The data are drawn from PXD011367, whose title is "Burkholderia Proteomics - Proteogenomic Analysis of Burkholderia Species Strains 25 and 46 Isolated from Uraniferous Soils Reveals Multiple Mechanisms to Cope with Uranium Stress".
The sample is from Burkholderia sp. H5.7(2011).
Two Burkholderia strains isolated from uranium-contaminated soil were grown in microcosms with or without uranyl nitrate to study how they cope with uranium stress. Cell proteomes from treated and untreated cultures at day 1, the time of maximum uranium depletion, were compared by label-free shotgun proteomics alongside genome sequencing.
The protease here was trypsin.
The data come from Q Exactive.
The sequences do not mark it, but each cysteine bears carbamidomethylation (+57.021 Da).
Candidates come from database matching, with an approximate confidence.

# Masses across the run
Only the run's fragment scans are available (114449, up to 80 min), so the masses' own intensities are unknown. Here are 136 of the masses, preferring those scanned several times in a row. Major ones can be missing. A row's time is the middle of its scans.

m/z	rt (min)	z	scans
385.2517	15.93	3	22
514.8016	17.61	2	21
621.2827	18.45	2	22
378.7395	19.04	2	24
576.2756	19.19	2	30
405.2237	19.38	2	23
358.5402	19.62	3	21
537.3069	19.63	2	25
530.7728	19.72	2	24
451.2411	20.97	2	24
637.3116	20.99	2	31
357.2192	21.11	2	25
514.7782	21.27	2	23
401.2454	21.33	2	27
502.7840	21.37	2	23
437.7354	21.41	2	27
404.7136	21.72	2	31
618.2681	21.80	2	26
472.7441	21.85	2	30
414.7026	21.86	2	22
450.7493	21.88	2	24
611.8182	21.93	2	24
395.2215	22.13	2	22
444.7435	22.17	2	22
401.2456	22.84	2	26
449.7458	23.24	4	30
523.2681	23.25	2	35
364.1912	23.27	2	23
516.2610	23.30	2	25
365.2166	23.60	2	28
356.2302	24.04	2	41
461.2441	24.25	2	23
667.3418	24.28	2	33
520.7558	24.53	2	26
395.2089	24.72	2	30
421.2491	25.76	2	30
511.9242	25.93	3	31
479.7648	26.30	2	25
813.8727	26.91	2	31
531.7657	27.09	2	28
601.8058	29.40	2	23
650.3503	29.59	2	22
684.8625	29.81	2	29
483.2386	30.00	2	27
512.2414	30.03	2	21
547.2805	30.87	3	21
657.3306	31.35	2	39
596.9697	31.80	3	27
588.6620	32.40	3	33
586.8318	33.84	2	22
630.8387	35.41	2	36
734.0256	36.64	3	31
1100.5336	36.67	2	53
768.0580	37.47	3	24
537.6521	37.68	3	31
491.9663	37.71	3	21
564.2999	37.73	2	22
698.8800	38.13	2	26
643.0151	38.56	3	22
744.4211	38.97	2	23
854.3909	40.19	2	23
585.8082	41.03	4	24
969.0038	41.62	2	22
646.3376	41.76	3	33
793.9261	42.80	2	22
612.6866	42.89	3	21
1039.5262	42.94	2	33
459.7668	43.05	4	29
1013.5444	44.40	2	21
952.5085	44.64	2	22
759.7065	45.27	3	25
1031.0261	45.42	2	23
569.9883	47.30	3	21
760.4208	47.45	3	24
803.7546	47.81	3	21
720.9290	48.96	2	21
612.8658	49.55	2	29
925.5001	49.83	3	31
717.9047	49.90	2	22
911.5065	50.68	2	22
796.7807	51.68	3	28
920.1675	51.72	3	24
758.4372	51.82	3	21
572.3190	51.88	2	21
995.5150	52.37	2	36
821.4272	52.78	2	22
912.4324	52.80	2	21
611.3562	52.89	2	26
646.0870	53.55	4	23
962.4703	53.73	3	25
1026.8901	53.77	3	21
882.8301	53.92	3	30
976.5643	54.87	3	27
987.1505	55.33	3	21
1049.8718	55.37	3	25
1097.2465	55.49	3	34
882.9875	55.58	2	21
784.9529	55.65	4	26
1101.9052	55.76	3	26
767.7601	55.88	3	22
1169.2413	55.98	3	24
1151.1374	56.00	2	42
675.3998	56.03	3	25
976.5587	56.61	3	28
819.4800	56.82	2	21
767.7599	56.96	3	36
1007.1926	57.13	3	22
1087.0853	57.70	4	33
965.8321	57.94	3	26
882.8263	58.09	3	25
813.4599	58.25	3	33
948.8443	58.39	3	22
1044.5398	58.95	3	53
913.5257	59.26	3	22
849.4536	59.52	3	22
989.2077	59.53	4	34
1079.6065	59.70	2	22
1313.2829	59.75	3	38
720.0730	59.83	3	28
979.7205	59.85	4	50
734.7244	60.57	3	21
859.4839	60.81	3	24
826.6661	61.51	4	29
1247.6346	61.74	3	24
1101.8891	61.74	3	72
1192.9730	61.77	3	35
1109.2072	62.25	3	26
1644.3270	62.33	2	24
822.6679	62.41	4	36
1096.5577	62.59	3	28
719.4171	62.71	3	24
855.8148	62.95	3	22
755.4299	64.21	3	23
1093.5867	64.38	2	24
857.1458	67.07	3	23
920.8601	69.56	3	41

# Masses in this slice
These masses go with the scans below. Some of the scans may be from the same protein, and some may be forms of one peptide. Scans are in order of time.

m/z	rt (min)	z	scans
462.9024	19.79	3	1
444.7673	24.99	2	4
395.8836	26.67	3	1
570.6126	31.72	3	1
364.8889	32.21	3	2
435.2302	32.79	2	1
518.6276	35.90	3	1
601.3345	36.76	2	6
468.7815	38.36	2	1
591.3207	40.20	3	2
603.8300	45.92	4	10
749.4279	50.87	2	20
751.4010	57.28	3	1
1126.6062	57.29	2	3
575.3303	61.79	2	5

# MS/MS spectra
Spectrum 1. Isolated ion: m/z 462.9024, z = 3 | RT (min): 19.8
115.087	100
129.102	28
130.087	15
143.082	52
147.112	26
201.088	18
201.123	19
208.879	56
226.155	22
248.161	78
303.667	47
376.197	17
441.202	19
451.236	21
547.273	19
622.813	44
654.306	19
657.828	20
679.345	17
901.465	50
Sequence: AAEVNPKEPSDTK with an M+1 precursor
Confidence: 90%
From: Glutathione hydrolase proenzyme (WJ96_08095, A0AAW3MPZ8, Burkholderia ubonensis)
Labelled peaks:
| m/z | ion |
|---|---|
| 147.112 | y1 |
| 248.161 | y2 |
| 547.273 | y5 |
| 901.465 | y8 |
| 451.236 | y8 2+ |
| 657.828 | y12 2+ |
| 143.082 | b2 |
| 129.102 | y1-H2O |
| 130.087 | y1-NH3 |
| 115.087 | a2 |
| 201.088 | int AE |
| 226.155 | int PK |
| 654.306 | int PKEPSD |

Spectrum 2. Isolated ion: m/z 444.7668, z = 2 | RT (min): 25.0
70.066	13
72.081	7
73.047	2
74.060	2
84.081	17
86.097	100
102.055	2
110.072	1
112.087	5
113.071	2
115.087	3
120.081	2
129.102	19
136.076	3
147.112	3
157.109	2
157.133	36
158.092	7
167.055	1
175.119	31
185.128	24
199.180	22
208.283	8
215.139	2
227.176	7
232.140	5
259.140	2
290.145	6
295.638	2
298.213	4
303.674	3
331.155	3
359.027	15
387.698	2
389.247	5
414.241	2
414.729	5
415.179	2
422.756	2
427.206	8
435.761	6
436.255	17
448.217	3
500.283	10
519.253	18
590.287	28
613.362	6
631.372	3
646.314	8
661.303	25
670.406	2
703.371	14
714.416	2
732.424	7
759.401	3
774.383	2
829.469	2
Sequence: no reliable match

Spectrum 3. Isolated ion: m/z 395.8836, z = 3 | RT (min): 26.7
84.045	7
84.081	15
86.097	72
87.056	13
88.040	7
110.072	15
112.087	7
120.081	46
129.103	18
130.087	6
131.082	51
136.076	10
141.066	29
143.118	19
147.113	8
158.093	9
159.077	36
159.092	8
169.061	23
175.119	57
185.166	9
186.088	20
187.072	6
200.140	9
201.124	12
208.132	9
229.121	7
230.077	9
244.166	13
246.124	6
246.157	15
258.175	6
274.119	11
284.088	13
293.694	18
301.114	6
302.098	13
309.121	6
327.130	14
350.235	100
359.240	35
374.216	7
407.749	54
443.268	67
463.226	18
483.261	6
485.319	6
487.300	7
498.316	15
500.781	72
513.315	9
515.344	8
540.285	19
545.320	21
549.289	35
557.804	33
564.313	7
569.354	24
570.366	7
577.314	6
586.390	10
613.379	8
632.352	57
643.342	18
Sequence: ANDADLAALRR
Confidence: 99%
From: GntR family transcriptional regulator (WL73_34090, A0A107GFY2, Burkholderia ubonensis)
Labelled peaks:
| m/z | ion |
|---|---|
| 175.119 | y1 |
| 515.344 | y4 |
| 258.175 | y4 2+ |
| 293.694 | y5 2+ |
| 350.235 | y6 2+ |
| 407.749 | y7 2+ |
| 443.268 | y8 2+ |
| 500.781 | y9 2+ |
| 557.804 | y10 2+ |
| 186.088 | b2 |
| 301.114 | b3 |
| 498.316 | y4-NH3 |
| 569.354 | y5-NH3 |
| 549.289 | y10-NH3 2+ |
| 169.061 | b2-NH3 |
| 284.088 | b3-NH3 |
| 158.093 | a2 |
| 159.077 | int DA-CO |
| 187.072 | int DA |
| 230.077 | int ND |
| 302.098 | int DAD |
| 86.097 | Imm-L/I |
| 87.056 | Imm-N |
| 88.040 | Imm-D |
| 112.087 | Imm-R-NH3 |

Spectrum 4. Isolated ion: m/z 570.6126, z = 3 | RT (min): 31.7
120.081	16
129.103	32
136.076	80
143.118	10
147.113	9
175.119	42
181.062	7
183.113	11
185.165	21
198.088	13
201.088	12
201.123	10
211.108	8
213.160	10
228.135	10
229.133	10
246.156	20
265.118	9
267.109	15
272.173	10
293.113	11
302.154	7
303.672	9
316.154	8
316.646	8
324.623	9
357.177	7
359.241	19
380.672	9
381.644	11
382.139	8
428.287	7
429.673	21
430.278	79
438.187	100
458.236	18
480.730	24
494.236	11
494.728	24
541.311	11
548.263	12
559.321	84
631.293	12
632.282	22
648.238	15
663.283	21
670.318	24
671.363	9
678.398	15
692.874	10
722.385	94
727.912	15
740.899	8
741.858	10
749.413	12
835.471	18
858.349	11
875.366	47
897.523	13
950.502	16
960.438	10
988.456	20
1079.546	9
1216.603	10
Sequence: LNHEHEDIYEAIAR
Confidence: 99%
From: GntR family transcriptional regulator (WL73_34090, A0A107GFY2, Burkholderia ubonensis)
Labelled peaks:
| m/z | ion |
|---|---|
| 175.119 | y1 |
| 246.156 | y2 |
| 359.241 | y3 |
| 430.278 | y4 |
| 559.321 | y5 |
| 722.385 | y6 |
| 835.471 | y7 |
| 950.502 | y8 |
| 1079.546 | y9 |
| 1216.603 | y10 |
| 741.858 | y12 2+ |
| 228.135 | b2 |
| 494.236 | b4 |
| 631.293 | b5 |
| 316.154 | b5 2+ |
| 380.672 | b6 2+ |
| 875.366 | b7 |
| 438.187 | b7 2+ |
| 988.456 | b8 |
| 494.728 | b8 2+ |
| 229.133 | y2-NH3 |
| 541.311 | y5-H2O |
| 211.108 | b2-NH3 |
| 858.349 | b7-NH3 |
| 429.673 | b7-NH3 2+ |
| 201.088 | int EA |
| 265.118 | int YE-CO |
| 267.109 | int HE |
| 293.113 | int YE |
| 382.139 | int HED |
| 136.076 | Imm-Y |

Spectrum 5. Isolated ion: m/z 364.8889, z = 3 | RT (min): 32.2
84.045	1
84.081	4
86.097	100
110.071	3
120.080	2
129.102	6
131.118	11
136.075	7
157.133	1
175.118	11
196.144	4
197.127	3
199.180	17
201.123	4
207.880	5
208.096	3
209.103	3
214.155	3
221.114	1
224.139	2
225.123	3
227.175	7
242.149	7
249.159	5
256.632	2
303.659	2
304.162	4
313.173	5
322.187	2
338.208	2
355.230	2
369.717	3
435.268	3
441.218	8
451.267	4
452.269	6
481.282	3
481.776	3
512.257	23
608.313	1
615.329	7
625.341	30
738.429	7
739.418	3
Sequence: LQLIIAHER
Confidence: 99%
From: Cell division topological specificity factor (minE, A0A104J2H6, Burkholderia ubonensis)
Labelled peaks:
| m/z | ion |
|---|---|
| 175.118 | y1 |
| 304.162 | y2 |
| 441.218 | y3 |
| 221.114 | y3 2+ |
| 512.257 | y4 |
| 256.632 | y4 2+ |
| 625.341 | y5 |
| 313.173 | y5 2+ |
| 738.429 | y6 |
| 369.717 | y6 2+ |
| 242.149 | b2 |
| 355.230 | b3 |
| 608.313 | y5-NH3 |
| 481.282 | y8-H2O 2+ |
| 481.776 | y8-NH3 2+ |
| 224.139 | b2-H2O |
| 225.123 | b2-NH3 |
| 338.208 | b3-NH3 |
| 214.155 | a2 |
| 199.180 | int LI-CO |
| 209.103 | int AH |
| 227.175 | int LI |
| 322.187 | int IAH |
| 435.268 | int IIAH |
| 84.045 | Imm-E-H2O |
| 86.097 | Imm-L/I |
| 110.071 | Imm-H |

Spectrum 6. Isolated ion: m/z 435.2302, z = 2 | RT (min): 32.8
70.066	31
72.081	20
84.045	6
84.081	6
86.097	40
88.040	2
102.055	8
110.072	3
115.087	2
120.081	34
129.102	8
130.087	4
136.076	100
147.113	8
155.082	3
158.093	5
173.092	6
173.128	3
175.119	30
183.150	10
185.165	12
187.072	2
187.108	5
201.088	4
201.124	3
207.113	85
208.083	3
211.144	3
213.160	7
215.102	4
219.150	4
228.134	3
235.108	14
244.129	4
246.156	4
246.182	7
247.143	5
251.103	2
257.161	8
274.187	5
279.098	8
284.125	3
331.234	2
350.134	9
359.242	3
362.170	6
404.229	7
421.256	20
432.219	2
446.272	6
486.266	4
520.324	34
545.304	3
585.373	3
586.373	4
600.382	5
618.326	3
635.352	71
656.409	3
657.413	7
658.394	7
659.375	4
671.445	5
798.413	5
Sequence: AYDVFVR
Confidence: 99%
From: Omega amino acid--pyruvate aminotransferase (WT26_07745, A0A1B4PPW4, Burkholderia cepacia)
Labelled peaks:
| m/z | ion |
|---|---|
| 175.119 | y1 |
| 274.187 | y2 |
| 421.256 | y3 |
| 520.324 | y4 |
| 635.352 | y5 |
| 798.413 | y6 |
| 235.108 | b2 |
| 350.134 | b3 |
| 158.093 | y1-NH3 |
| 257.161 | y2-NH3 |
| 404.229 | y3-NH3 |
| 618.326 | y5-NH3 |
| 207.113 | a2 |
| 187.108 | int DV-CO |
| 215.102 | int DV |
| 219.150 | int VF-CO |
| 247.143 | int VF |
| 251.103 | int YD-CO |
| 279.098 | int YD |
| 362.170 | int DVF |
| 72.081 | Imm-V |
| 88.040 | Imm-D |
| 120.081 | Imm-F |
| 136.076 | Imm-Y |

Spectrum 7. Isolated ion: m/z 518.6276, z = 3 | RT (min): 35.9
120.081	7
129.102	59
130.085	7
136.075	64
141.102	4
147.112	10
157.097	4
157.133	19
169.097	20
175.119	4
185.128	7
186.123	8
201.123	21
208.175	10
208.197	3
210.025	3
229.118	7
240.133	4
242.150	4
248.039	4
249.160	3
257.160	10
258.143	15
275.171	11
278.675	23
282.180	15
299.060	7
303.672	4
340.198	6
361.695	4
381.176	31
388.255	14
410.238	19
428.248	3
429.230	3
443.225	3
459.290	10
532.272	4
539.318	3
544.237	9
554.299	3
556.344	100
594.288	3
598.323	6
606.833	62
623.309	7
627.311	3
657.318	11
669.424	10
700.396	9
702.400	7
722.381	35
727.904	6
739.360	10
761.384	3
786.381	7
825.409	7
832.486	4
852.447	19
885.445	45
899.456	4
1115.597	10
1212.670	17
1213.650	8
Sequence: VGGKPPADYLPALQK
Confidence: 99%
From: Cell division topological specificity factor (minE, A0A104J2H6, Burkholderia ubonensis)
Labelled peaks:
| m/z | ion |
|---|---|
| 147.112 | y1 |
| 275.171 | y2 |
| 388.255 | y3 |
| 459.290 | y4 |
| 556.344 | y5 |
| 278.675 | y5 2+ |
| 669.424 | y6 |
| 832.486 | y7 |
| 1115.597 | y10 |
| 1212.670 | y11 |
| 606.833 | y11 2+ |
| 727.904 | y14 2+ |
| 157.097 | b2 |
| 722.381 | b8 |
| 361.695 | b8 2+ |
| 885.445 | b9 |
| 443.225 | b9 2+ |
| 130.085 | y1-NH3 |
| 257.160 | y2-H2O |
| 258.143 | y2-NH3 |
| 539.318 | y5-NH3 |
| 598.323 | y11-NH3 2+ |
| 129.102 | a2 |
| 186.123 | a3 |
| 141.102 | int PA-CO |
| 157.133 | int AL-CO |
| 169.097 | int PA |
| 185.128 | int AL |
| 242.150 | int LQ |
| 282.180 | int LPA |
| 340.198 | int GGKP |
| 381.176 | int PPAD |
| 410.238 | int PALQ |
| 544.237 | int PPADY |
| 657.318 | int PPADYL |
| 136.075 | Imm-Y |

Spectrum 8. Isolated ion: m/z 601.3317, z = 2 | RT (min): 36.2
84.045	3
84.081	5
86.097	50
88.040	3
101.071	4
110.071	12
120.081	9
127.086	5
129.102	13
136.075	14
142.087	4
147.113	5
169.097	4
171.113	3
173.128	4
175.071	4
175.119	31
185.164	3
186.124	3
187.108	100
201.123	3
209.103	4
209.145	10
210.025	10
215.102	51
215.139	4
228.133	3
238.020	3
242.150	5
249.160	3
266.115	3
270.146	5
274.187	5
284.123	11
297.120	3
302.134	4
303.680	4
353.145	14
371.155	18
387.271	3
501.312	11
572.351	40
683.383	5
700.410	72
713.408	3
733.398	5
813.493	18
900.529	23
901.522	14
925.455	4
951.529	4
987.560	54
Sequence: DVSSIQANLVR
Confidence: 99%
From: Alpha-2-macroglobulin (VL15_04020, A0A0J5XGY4, Burkholderia cepacia)
Labelled peaks:
| m/z | ion |
|---|---|
| 175.119 | y1 |
| 274.187 | y2 |
| 387.271 | y3 |
| 501.312 | y4 |
| 572.351 | y5 |
| 700.410 | y6 |
| 813.493 | y7 |
| 900.529 | y8 |
| 987.560 | y9 |
| 215.102 | b2 |
| 302.134 | b3 |
| 683.383 | y6-NH3 |
| 284.123 | b3-H2O |
| 371.155 | b4-H2O |
| 88.040 | a1 |
| 187.108 | a2 |
| 173.128 | int SI-CO |
| 175.071 | int SS |
| 201.123 | int SI |
| 228.133 | int NL |
| 242.150 | int IQ |
| 84.045 | Imm-Q-NH3 |
| 86.097 | Imm-L/I |
| 101.071 | Imm-Q |

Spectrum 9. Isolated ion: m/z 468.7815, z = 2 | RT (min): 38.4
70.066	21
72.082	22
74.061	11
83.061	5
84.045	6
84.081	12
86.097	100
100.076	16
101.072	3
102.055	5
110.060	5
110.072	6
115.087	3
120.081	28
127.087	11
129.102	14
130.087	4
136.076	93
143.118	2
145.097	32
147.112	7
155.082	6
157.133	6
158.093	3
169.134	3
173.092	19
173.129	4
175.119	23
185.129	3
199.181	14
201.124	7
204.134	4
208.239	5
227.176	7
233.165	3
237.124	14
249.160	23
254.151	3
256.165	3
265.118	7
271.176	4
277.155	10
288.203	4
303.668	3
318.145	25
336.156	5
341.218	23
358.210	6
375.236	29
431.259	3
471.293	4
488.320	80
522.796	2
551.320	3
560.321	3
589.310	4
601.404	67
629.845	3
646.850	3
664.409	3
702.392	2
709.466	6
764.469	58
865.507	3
Sequence: ATYLLSLR
Confidence: 99%
From: Co-chaperone protein HscB homolog (hscB, A0ABD4EBF7, Burkholderia ubonensis)
Labelled peaks:
| m/z | ion |
|---|---|
| 175.119 | y1 |
| 288.203 | y2 |
| 375.236 | y3 |
| 488.320 | y4 |
| 601.404 | y5 |
| 764.469 | y6 |
| 865.507 | y7 |
| 173.092 | b2 |
| 336.156 | b3 |
| 158.093 | y1-NH3 |
| 271.176 | y2-NH3 |
| 358.210 | y3-NH3 |
| 471.293 | y4-NH3 |
| 155.082 | b2-H2O |
| 318.145 | b3-H2O |
| 145.097 | a2 |
| 173.129 | int LS-CO |
| 199.181 | int LL-CO |
| 201.124 | int LS |
| 227.176 | int LL |
| 237.124 | int TY-CO |
| 249.160 | int YL-CO |
| 265.118 | int TY |
| 277.155 | int YL |
| 74.061 | Imm-T |
| 86.097 | Imm-L/I |
| 136.076 | Imm-Y |

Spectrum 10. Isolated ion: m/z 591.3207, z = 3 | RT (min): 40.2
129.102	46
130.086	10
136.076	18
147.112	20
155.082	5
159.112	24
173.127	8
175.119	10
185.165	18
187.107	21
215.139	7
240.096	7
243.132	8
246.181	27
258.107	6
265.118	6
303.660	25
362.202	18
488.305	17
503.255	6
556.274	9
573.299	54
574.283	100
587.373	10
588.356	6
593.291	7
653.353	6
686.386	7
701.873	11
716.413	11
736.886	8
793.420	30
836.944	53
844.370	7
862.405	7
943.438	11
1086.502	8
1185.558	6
Sequence: VSLERQDDLEVLEVK
Confidence: 99%
From: Cell division topological specificity factor (minE, A0A104J2H6, Burkholderia ubonensis)
Labelled peaks:
| m/z | ion |
|---|---|
| 147.112 | y1 |
| 246.181 | y2 |
| 488.305 | y4 |
| 587.373 | y5 |
| 716.413 | y6 |
| 736.886 | y12 2+ |
| 793.420 | y13 2+ |
| 836.944 | y14 2+ |
| 187.107 | b2 |
| 943.438 | b8 |
| 1185.558 | b10 |
| 593.291 | b10 2+ |
| 129.102 | y1-H2O |
| 130.086 | y1-NH3 |
| 159.112 | a2 |

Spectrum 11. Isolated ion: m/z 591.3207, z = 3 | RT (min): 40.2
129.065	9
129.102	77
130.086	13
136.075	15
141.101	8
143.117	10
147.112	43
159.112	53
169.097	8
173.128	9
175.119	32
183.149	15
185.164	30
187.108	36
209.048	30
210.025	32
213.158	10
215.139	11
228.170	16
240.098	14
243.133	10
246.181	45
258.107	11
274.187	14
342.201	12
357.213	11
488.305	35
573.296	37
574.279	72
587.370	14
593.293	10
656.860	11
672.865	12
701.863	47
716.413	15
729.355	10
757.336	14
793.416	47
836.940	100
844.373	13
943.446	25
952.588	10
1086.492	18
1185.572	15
The same precursor as scan 10 and at about the same time. Shared peaks include that scan's b10 2+, y1, y2, y4, y5, y6, y13 2+ and y14 2+.
Sequence: VSLERQDDLEVLEVK
Confidence: 99%
From: Cell division topological specificity factor (minE, A0A104J2H6, Burkholderia ubonensis)
Labelled peaks:
| m/z | ion |
|---|---|
| 147.112 | y1 |
| 246.181 | y2 |
| 488.305 | y4 |
| 587.370 | y5 |
| 716.413 | y6 |
| 793.416 | y13 2+ |
| 836.940 | y14 2+ |
| 187.108 | b2 |
| 943.446 | b8 |
| 1185.572 | b10 |
| 593.293 | b10 2+ |
| 129.102 | y1-H2O |
| 130.086 | y1-NH3 |
| 228.170 | y2-H2O |
| 357.213 | y3-H2O |
| 169.097 | b2-H2O |
| 159.112 | a2 |
| 185.164 | int VL-CO |
| 213.158 | int VL |
| 215.139 | int LE-CO |
| 243.133 | int LE |
| 342.201 | int LEV |

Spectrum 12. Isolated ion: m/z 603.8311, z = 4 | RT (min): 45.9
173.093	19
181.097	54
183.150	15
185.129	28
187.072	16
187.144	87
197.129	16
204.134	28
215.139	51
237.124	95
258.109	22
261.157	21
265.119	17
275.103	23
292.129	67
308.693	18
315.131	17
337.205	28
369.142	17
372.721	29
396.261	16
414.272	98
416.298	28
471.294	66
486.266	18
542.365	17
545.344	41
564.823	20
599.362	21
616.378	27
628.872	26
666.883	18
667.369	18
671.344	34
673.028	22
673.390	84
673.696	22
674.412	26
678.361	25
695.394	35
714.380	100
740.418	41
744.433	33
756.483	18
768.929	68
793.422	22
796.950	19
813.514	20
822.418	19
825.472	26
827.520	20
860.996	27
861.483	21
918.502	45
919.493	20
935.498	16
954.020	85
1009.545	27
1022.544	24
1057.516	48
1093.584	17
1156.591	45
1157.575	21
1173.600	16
Sequence: unidentified

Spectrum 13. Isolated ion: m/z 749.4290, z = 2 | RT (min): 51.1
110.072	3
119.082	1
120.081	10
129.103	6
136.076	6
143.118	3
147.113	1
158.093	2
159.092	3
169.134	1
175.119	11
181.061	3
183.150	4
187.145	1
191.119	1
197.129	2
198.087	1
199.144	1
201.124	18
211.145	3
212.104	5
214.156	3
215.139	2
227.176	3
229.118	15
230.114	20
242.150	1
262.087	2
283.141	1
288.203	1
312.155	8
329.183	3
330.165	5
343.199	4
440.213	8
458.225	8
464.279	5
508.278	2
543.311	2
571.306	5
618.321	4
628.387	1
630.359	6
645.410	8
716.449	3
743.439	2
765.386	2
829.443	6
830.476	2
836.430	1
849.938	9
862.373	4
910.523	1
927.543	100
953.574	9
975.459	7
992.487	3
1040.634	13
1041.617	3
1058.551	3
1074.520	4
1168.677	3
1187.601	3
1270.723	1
Sequence: unknown

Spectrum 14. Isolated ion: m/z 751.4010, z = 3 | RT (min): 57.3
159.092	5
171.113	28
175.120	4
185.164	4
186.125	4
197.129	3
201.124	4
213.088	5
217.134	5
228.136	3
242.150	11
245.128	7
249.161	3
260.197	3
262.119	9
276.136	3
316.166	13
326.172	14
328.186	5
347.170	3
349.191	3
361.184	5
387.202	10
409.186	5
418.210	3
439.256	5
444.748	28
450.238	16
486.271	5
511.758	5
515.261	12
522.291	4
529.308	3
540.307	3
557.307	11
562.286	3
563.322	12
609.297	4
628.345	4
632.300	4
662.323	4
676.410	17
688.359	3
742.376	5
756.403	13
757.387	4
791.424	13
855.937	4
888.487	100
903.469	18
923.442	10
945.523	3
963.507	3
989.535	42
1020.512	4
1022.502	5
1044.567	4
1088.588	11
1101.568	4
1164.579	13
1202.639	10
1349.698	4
Sequence: LGAPFAAQFFNVTPDLLTMAK
Confidence: 99%
From: Omega amino acid--pyruvate aminotransferase (WT26_07745, A0A1B4PPW4, Burkholderia cepacia)
Labelled peaks:
| m/z | ion |
|---|---|
| 349.191 | y3 |
| 450.238 | y4 |
| 563.322 | y5 |
| 676.410 | y6 |
| 791.424 | y7 |
| 888.487 | y8 |
| 444.748 | y8 2+ |
| 989.535 | y9 |
| 1088.588 | y10 |
| 1202.639 | y11 |
| 1349.698 | y12 |
| 171.113 | b2 |
| 242.150 | b3 |
| 486.271 | b5 |
| 557.307 | b6 |
| 628.345 | b7 |
| 756.403 | b8 |
| 903.469 | b9 |
| 1164.579 | b11 |
| 201.124 | y2-NH3 |
| 213.088 | int PD |
| 217.134 | int PF-CO |
| 245.128 | int PF |
| 262.119 | int FN |
| 276.136 | int QF |
| 316.166 | int APF |
| 326.172 | int PDL |
| 347.170 | int AQF |
| 361.184 | int FNV |
| 387.202 | int APFA |
| 409.186 | int FFN |
| 418.210 | int FAAQ |
| 439.256 | int PDLL |
| 515.261 | int PFAAQ |

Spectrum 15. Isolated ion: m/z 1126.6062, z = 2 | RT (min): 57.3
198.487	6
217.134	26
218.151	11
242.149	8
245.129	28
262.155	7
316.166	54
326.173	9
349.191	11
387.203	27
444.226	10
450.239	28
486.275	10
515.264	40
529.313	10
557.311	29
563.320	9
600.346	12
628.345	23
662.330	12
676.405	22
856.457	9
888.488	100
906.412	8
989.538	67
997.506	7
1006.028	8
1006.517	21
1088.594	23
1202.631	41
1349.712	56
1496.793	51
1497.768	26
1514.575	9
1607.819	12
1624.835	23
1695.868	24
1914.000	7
Same neutral mass as scan 14, in a different charge state and at about the same time. The peaks in common include scan 14's y4, y5, y6, y8, y9, y10, y11 and y12.
Sequence: LGAPFAAQFFNVTPDLLTMAK
Confidence: 90%
From: Omega amino acid--pyruvate aminotransferase (WT26_07745, A0A1B4PPW4, Burkholderia cepacia)
Labelled peaks:
| m/z | ion |
|---|---|
| 218.151 | y2 |
| 349.191 | y3 |
| 450.239 | y4 |
| 563.320 | y5 |
| 676.405 | y6 |
| 888.488 | y8 |
| 989.538 | y9 |
| 1088.594 | y10 |
| 1202.631 | y11 |
| 1349.712 | y12 |
| 1496.793 | y13 |
| 1624.835 | y14 |
| 1695.868 | y15 |
| 1914.000 | y17 |
| 1006.028 | y18 2+ |
| 242.149 | b3 |
| 486.275 | b5 |
| 557.311 | b6 |
| 628.345 | b7 |
| 1607.819 | y14-NH3 |
| 997.506 | y18-NH3 2+ |
| 529.313 | a6 |
| 217.134 | int PF-CO |
| 245.129 | int PF |
| 316.166 | int APF |
| 326.173 | int PDL |
| 387.203 | int APFA |
| 515.264 | int PFAAQ |
| 662.330 | int PFAAQF |

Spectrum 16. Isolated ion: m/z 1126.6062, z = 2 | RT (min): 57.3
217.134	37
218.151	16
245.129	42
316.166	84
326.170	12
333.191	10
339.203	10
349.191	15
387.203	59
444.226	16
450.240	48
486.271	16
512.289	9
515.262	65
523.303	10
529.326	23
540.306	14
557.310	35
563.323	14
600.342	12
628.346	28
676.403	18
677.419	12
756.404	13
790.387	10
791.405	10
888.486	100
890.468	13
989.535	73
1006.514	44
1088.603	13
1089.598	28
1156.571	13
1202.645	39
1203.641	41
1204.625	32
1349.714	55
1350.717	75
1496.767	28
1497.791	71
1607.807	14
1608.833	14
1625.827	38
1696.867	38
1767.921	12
The same precursor as scan 15 and at about the same time. Recurring here: scan 15's y4, y5, y6, y8, y9, y10, y11 and y12.
Sequence: LGAPFAAQFFNVTPDLLTMAK
Confidence: 90%
From: Omega amino acid--pyruvate aminotransferase (WT26_07745, A0A1B4PPW4, Burkholderia cepacia)
Labelled peaks:
| m/z | ion |
|---|---|
| 218.151 | y2 |
| 349.191 | y3 |
| 450.240 | y4 |
| 563.323 | y5 |
| 676.403 | y6 |
| 888.486 | y8 |
| 989.535 | y9 |
| 1088.603 | y10 |
| 1202.645 | y11 |
| 1349.714 | y12 |
| 339.203 | b4 |
| 486.271 | b5 |
| 557.310 | b6 |
| 628.346 | b7 |
| 756.404 | b8 |
| 1607.807 | y14-NH3 |
| 316.166 | int APF |
| 326.170 | int PDL |
| 387.203 | int APFA |
| 515.262 | int PFAAQ |
| 540.306 | int PDLLT |
| 1203.641 | y11 M+1 |
| 1350.717 | y12 M+1 |

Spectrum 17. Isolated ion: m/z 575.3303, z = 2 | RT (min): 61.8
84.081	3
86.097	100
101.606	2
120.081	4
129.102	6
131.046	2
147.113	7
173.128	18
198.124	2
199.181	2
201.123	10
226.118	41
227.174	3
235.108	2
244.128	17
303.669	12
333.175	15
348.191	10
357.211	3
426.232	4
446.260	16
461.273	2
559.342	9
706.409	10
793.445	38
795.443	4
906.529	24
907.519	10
Sequence: (+43.01)-SILSFLLGEK
Confidence: 90%
From: Cell division topological specificity factor (minE, A0A104J2H6, Burkholderia ubonensis)
Labelled peaks:
| m/z | ion |
|---|---|
| 147.113 | y1 |
| 333.175 | y3 |
| 446.260 | y4 |
| 559.342 | y5 |
| 706.409 | y6 |
| 793.445 | y7 |
| 906.529 | y8 |
| 131.046 | b1 |
| 244.128 | b2 |
| 357.211 | b3 |
| 129.102 | y1-H2O |
| 226.118 | b2-H2O |
| 426.232 | b4-H2O |
| 173.128 | int LS-CO |
| 199.181 | int IL-CO |
| 201.123 | int LS |
| 227.174 | int IL |
| 235.108 | int SF |
| 348.191 | int LSF |
| 461.273 | int ILSF |
| 84.081 | Imm-K-NH3 |
| 86.097 | Imm-L/I |
| 120.081 | Imm-F |

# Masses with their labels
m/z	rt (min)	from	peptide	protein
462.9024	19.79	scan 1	AAEVNPKEPSDTK with an M+1 precursor	Glutathione hydrolase proenzyme (A0AAW3MPZ8)
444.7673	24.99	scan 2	unlabelled	-
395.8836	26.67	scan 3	ANDADLAALRR	GntR family transcriptional regulator (A0A107GFY2)
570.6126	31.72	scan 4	LNHEHEDIYEAIAR	GntR family transcriptional regulator (A0A107GFY2)
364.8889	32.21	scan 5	LQLIIAHER	minE
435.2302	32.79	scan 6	AYDVFVR	Omega amino acid--pyruvate aminotransferase (A0A1B4PPW4)
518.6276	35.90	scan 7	VGGKPPADYLPALQK	minE
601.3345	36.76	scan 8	DVSSIQANLVR	Alpha-2-macroglobulin (A0A0J5XGY4)
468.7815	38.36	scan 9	ATYLLSLR	hscB
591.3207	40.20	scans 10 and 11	VSLERQDDLEVLEVK	minE
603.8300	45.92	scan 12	unlabelled	-
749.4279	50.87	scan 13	unlabelled	-
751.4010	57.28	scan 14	LGAPFAAQFFNVTPDLLTMAK	Omega amino acid--pyruvate aminotransferase (A0A1B4PPW4)
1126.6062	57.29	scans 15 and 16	LGAPFAAQFFNVTPDLLTMAK	Omega amino acid--pyruvate aminotransferase (A0A1B4PPW4)
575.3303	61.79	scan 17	(+43.01)-SILSFLLGEK	minE

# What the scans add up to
- Scans 3 and 4: 2 peptides of GntR family transcriptional regulator (WL73_34090, A0A107GFY2, Burkholderia ubonensis). These scans cover residues 124-134 and 203-216 of its 253 residues.
- Scans 5, 7, 10, 11 and 17: 4 peptides of Cell division topological specificity factor (minE, A0A104J2H6, Burkholderia ubonensis). These scans cover residues 2-11, 22-45 and 64-78 of its 84 residues.
- Scans 6, 14, 15 and 16: 2 peptides of Omega amino acid--pyruvate aminotransferase (WT26_07745, A0A1B4PPW4, Burkholderia cepacia). These scans cover residues 264-284 and 393-399 of its 442 residues.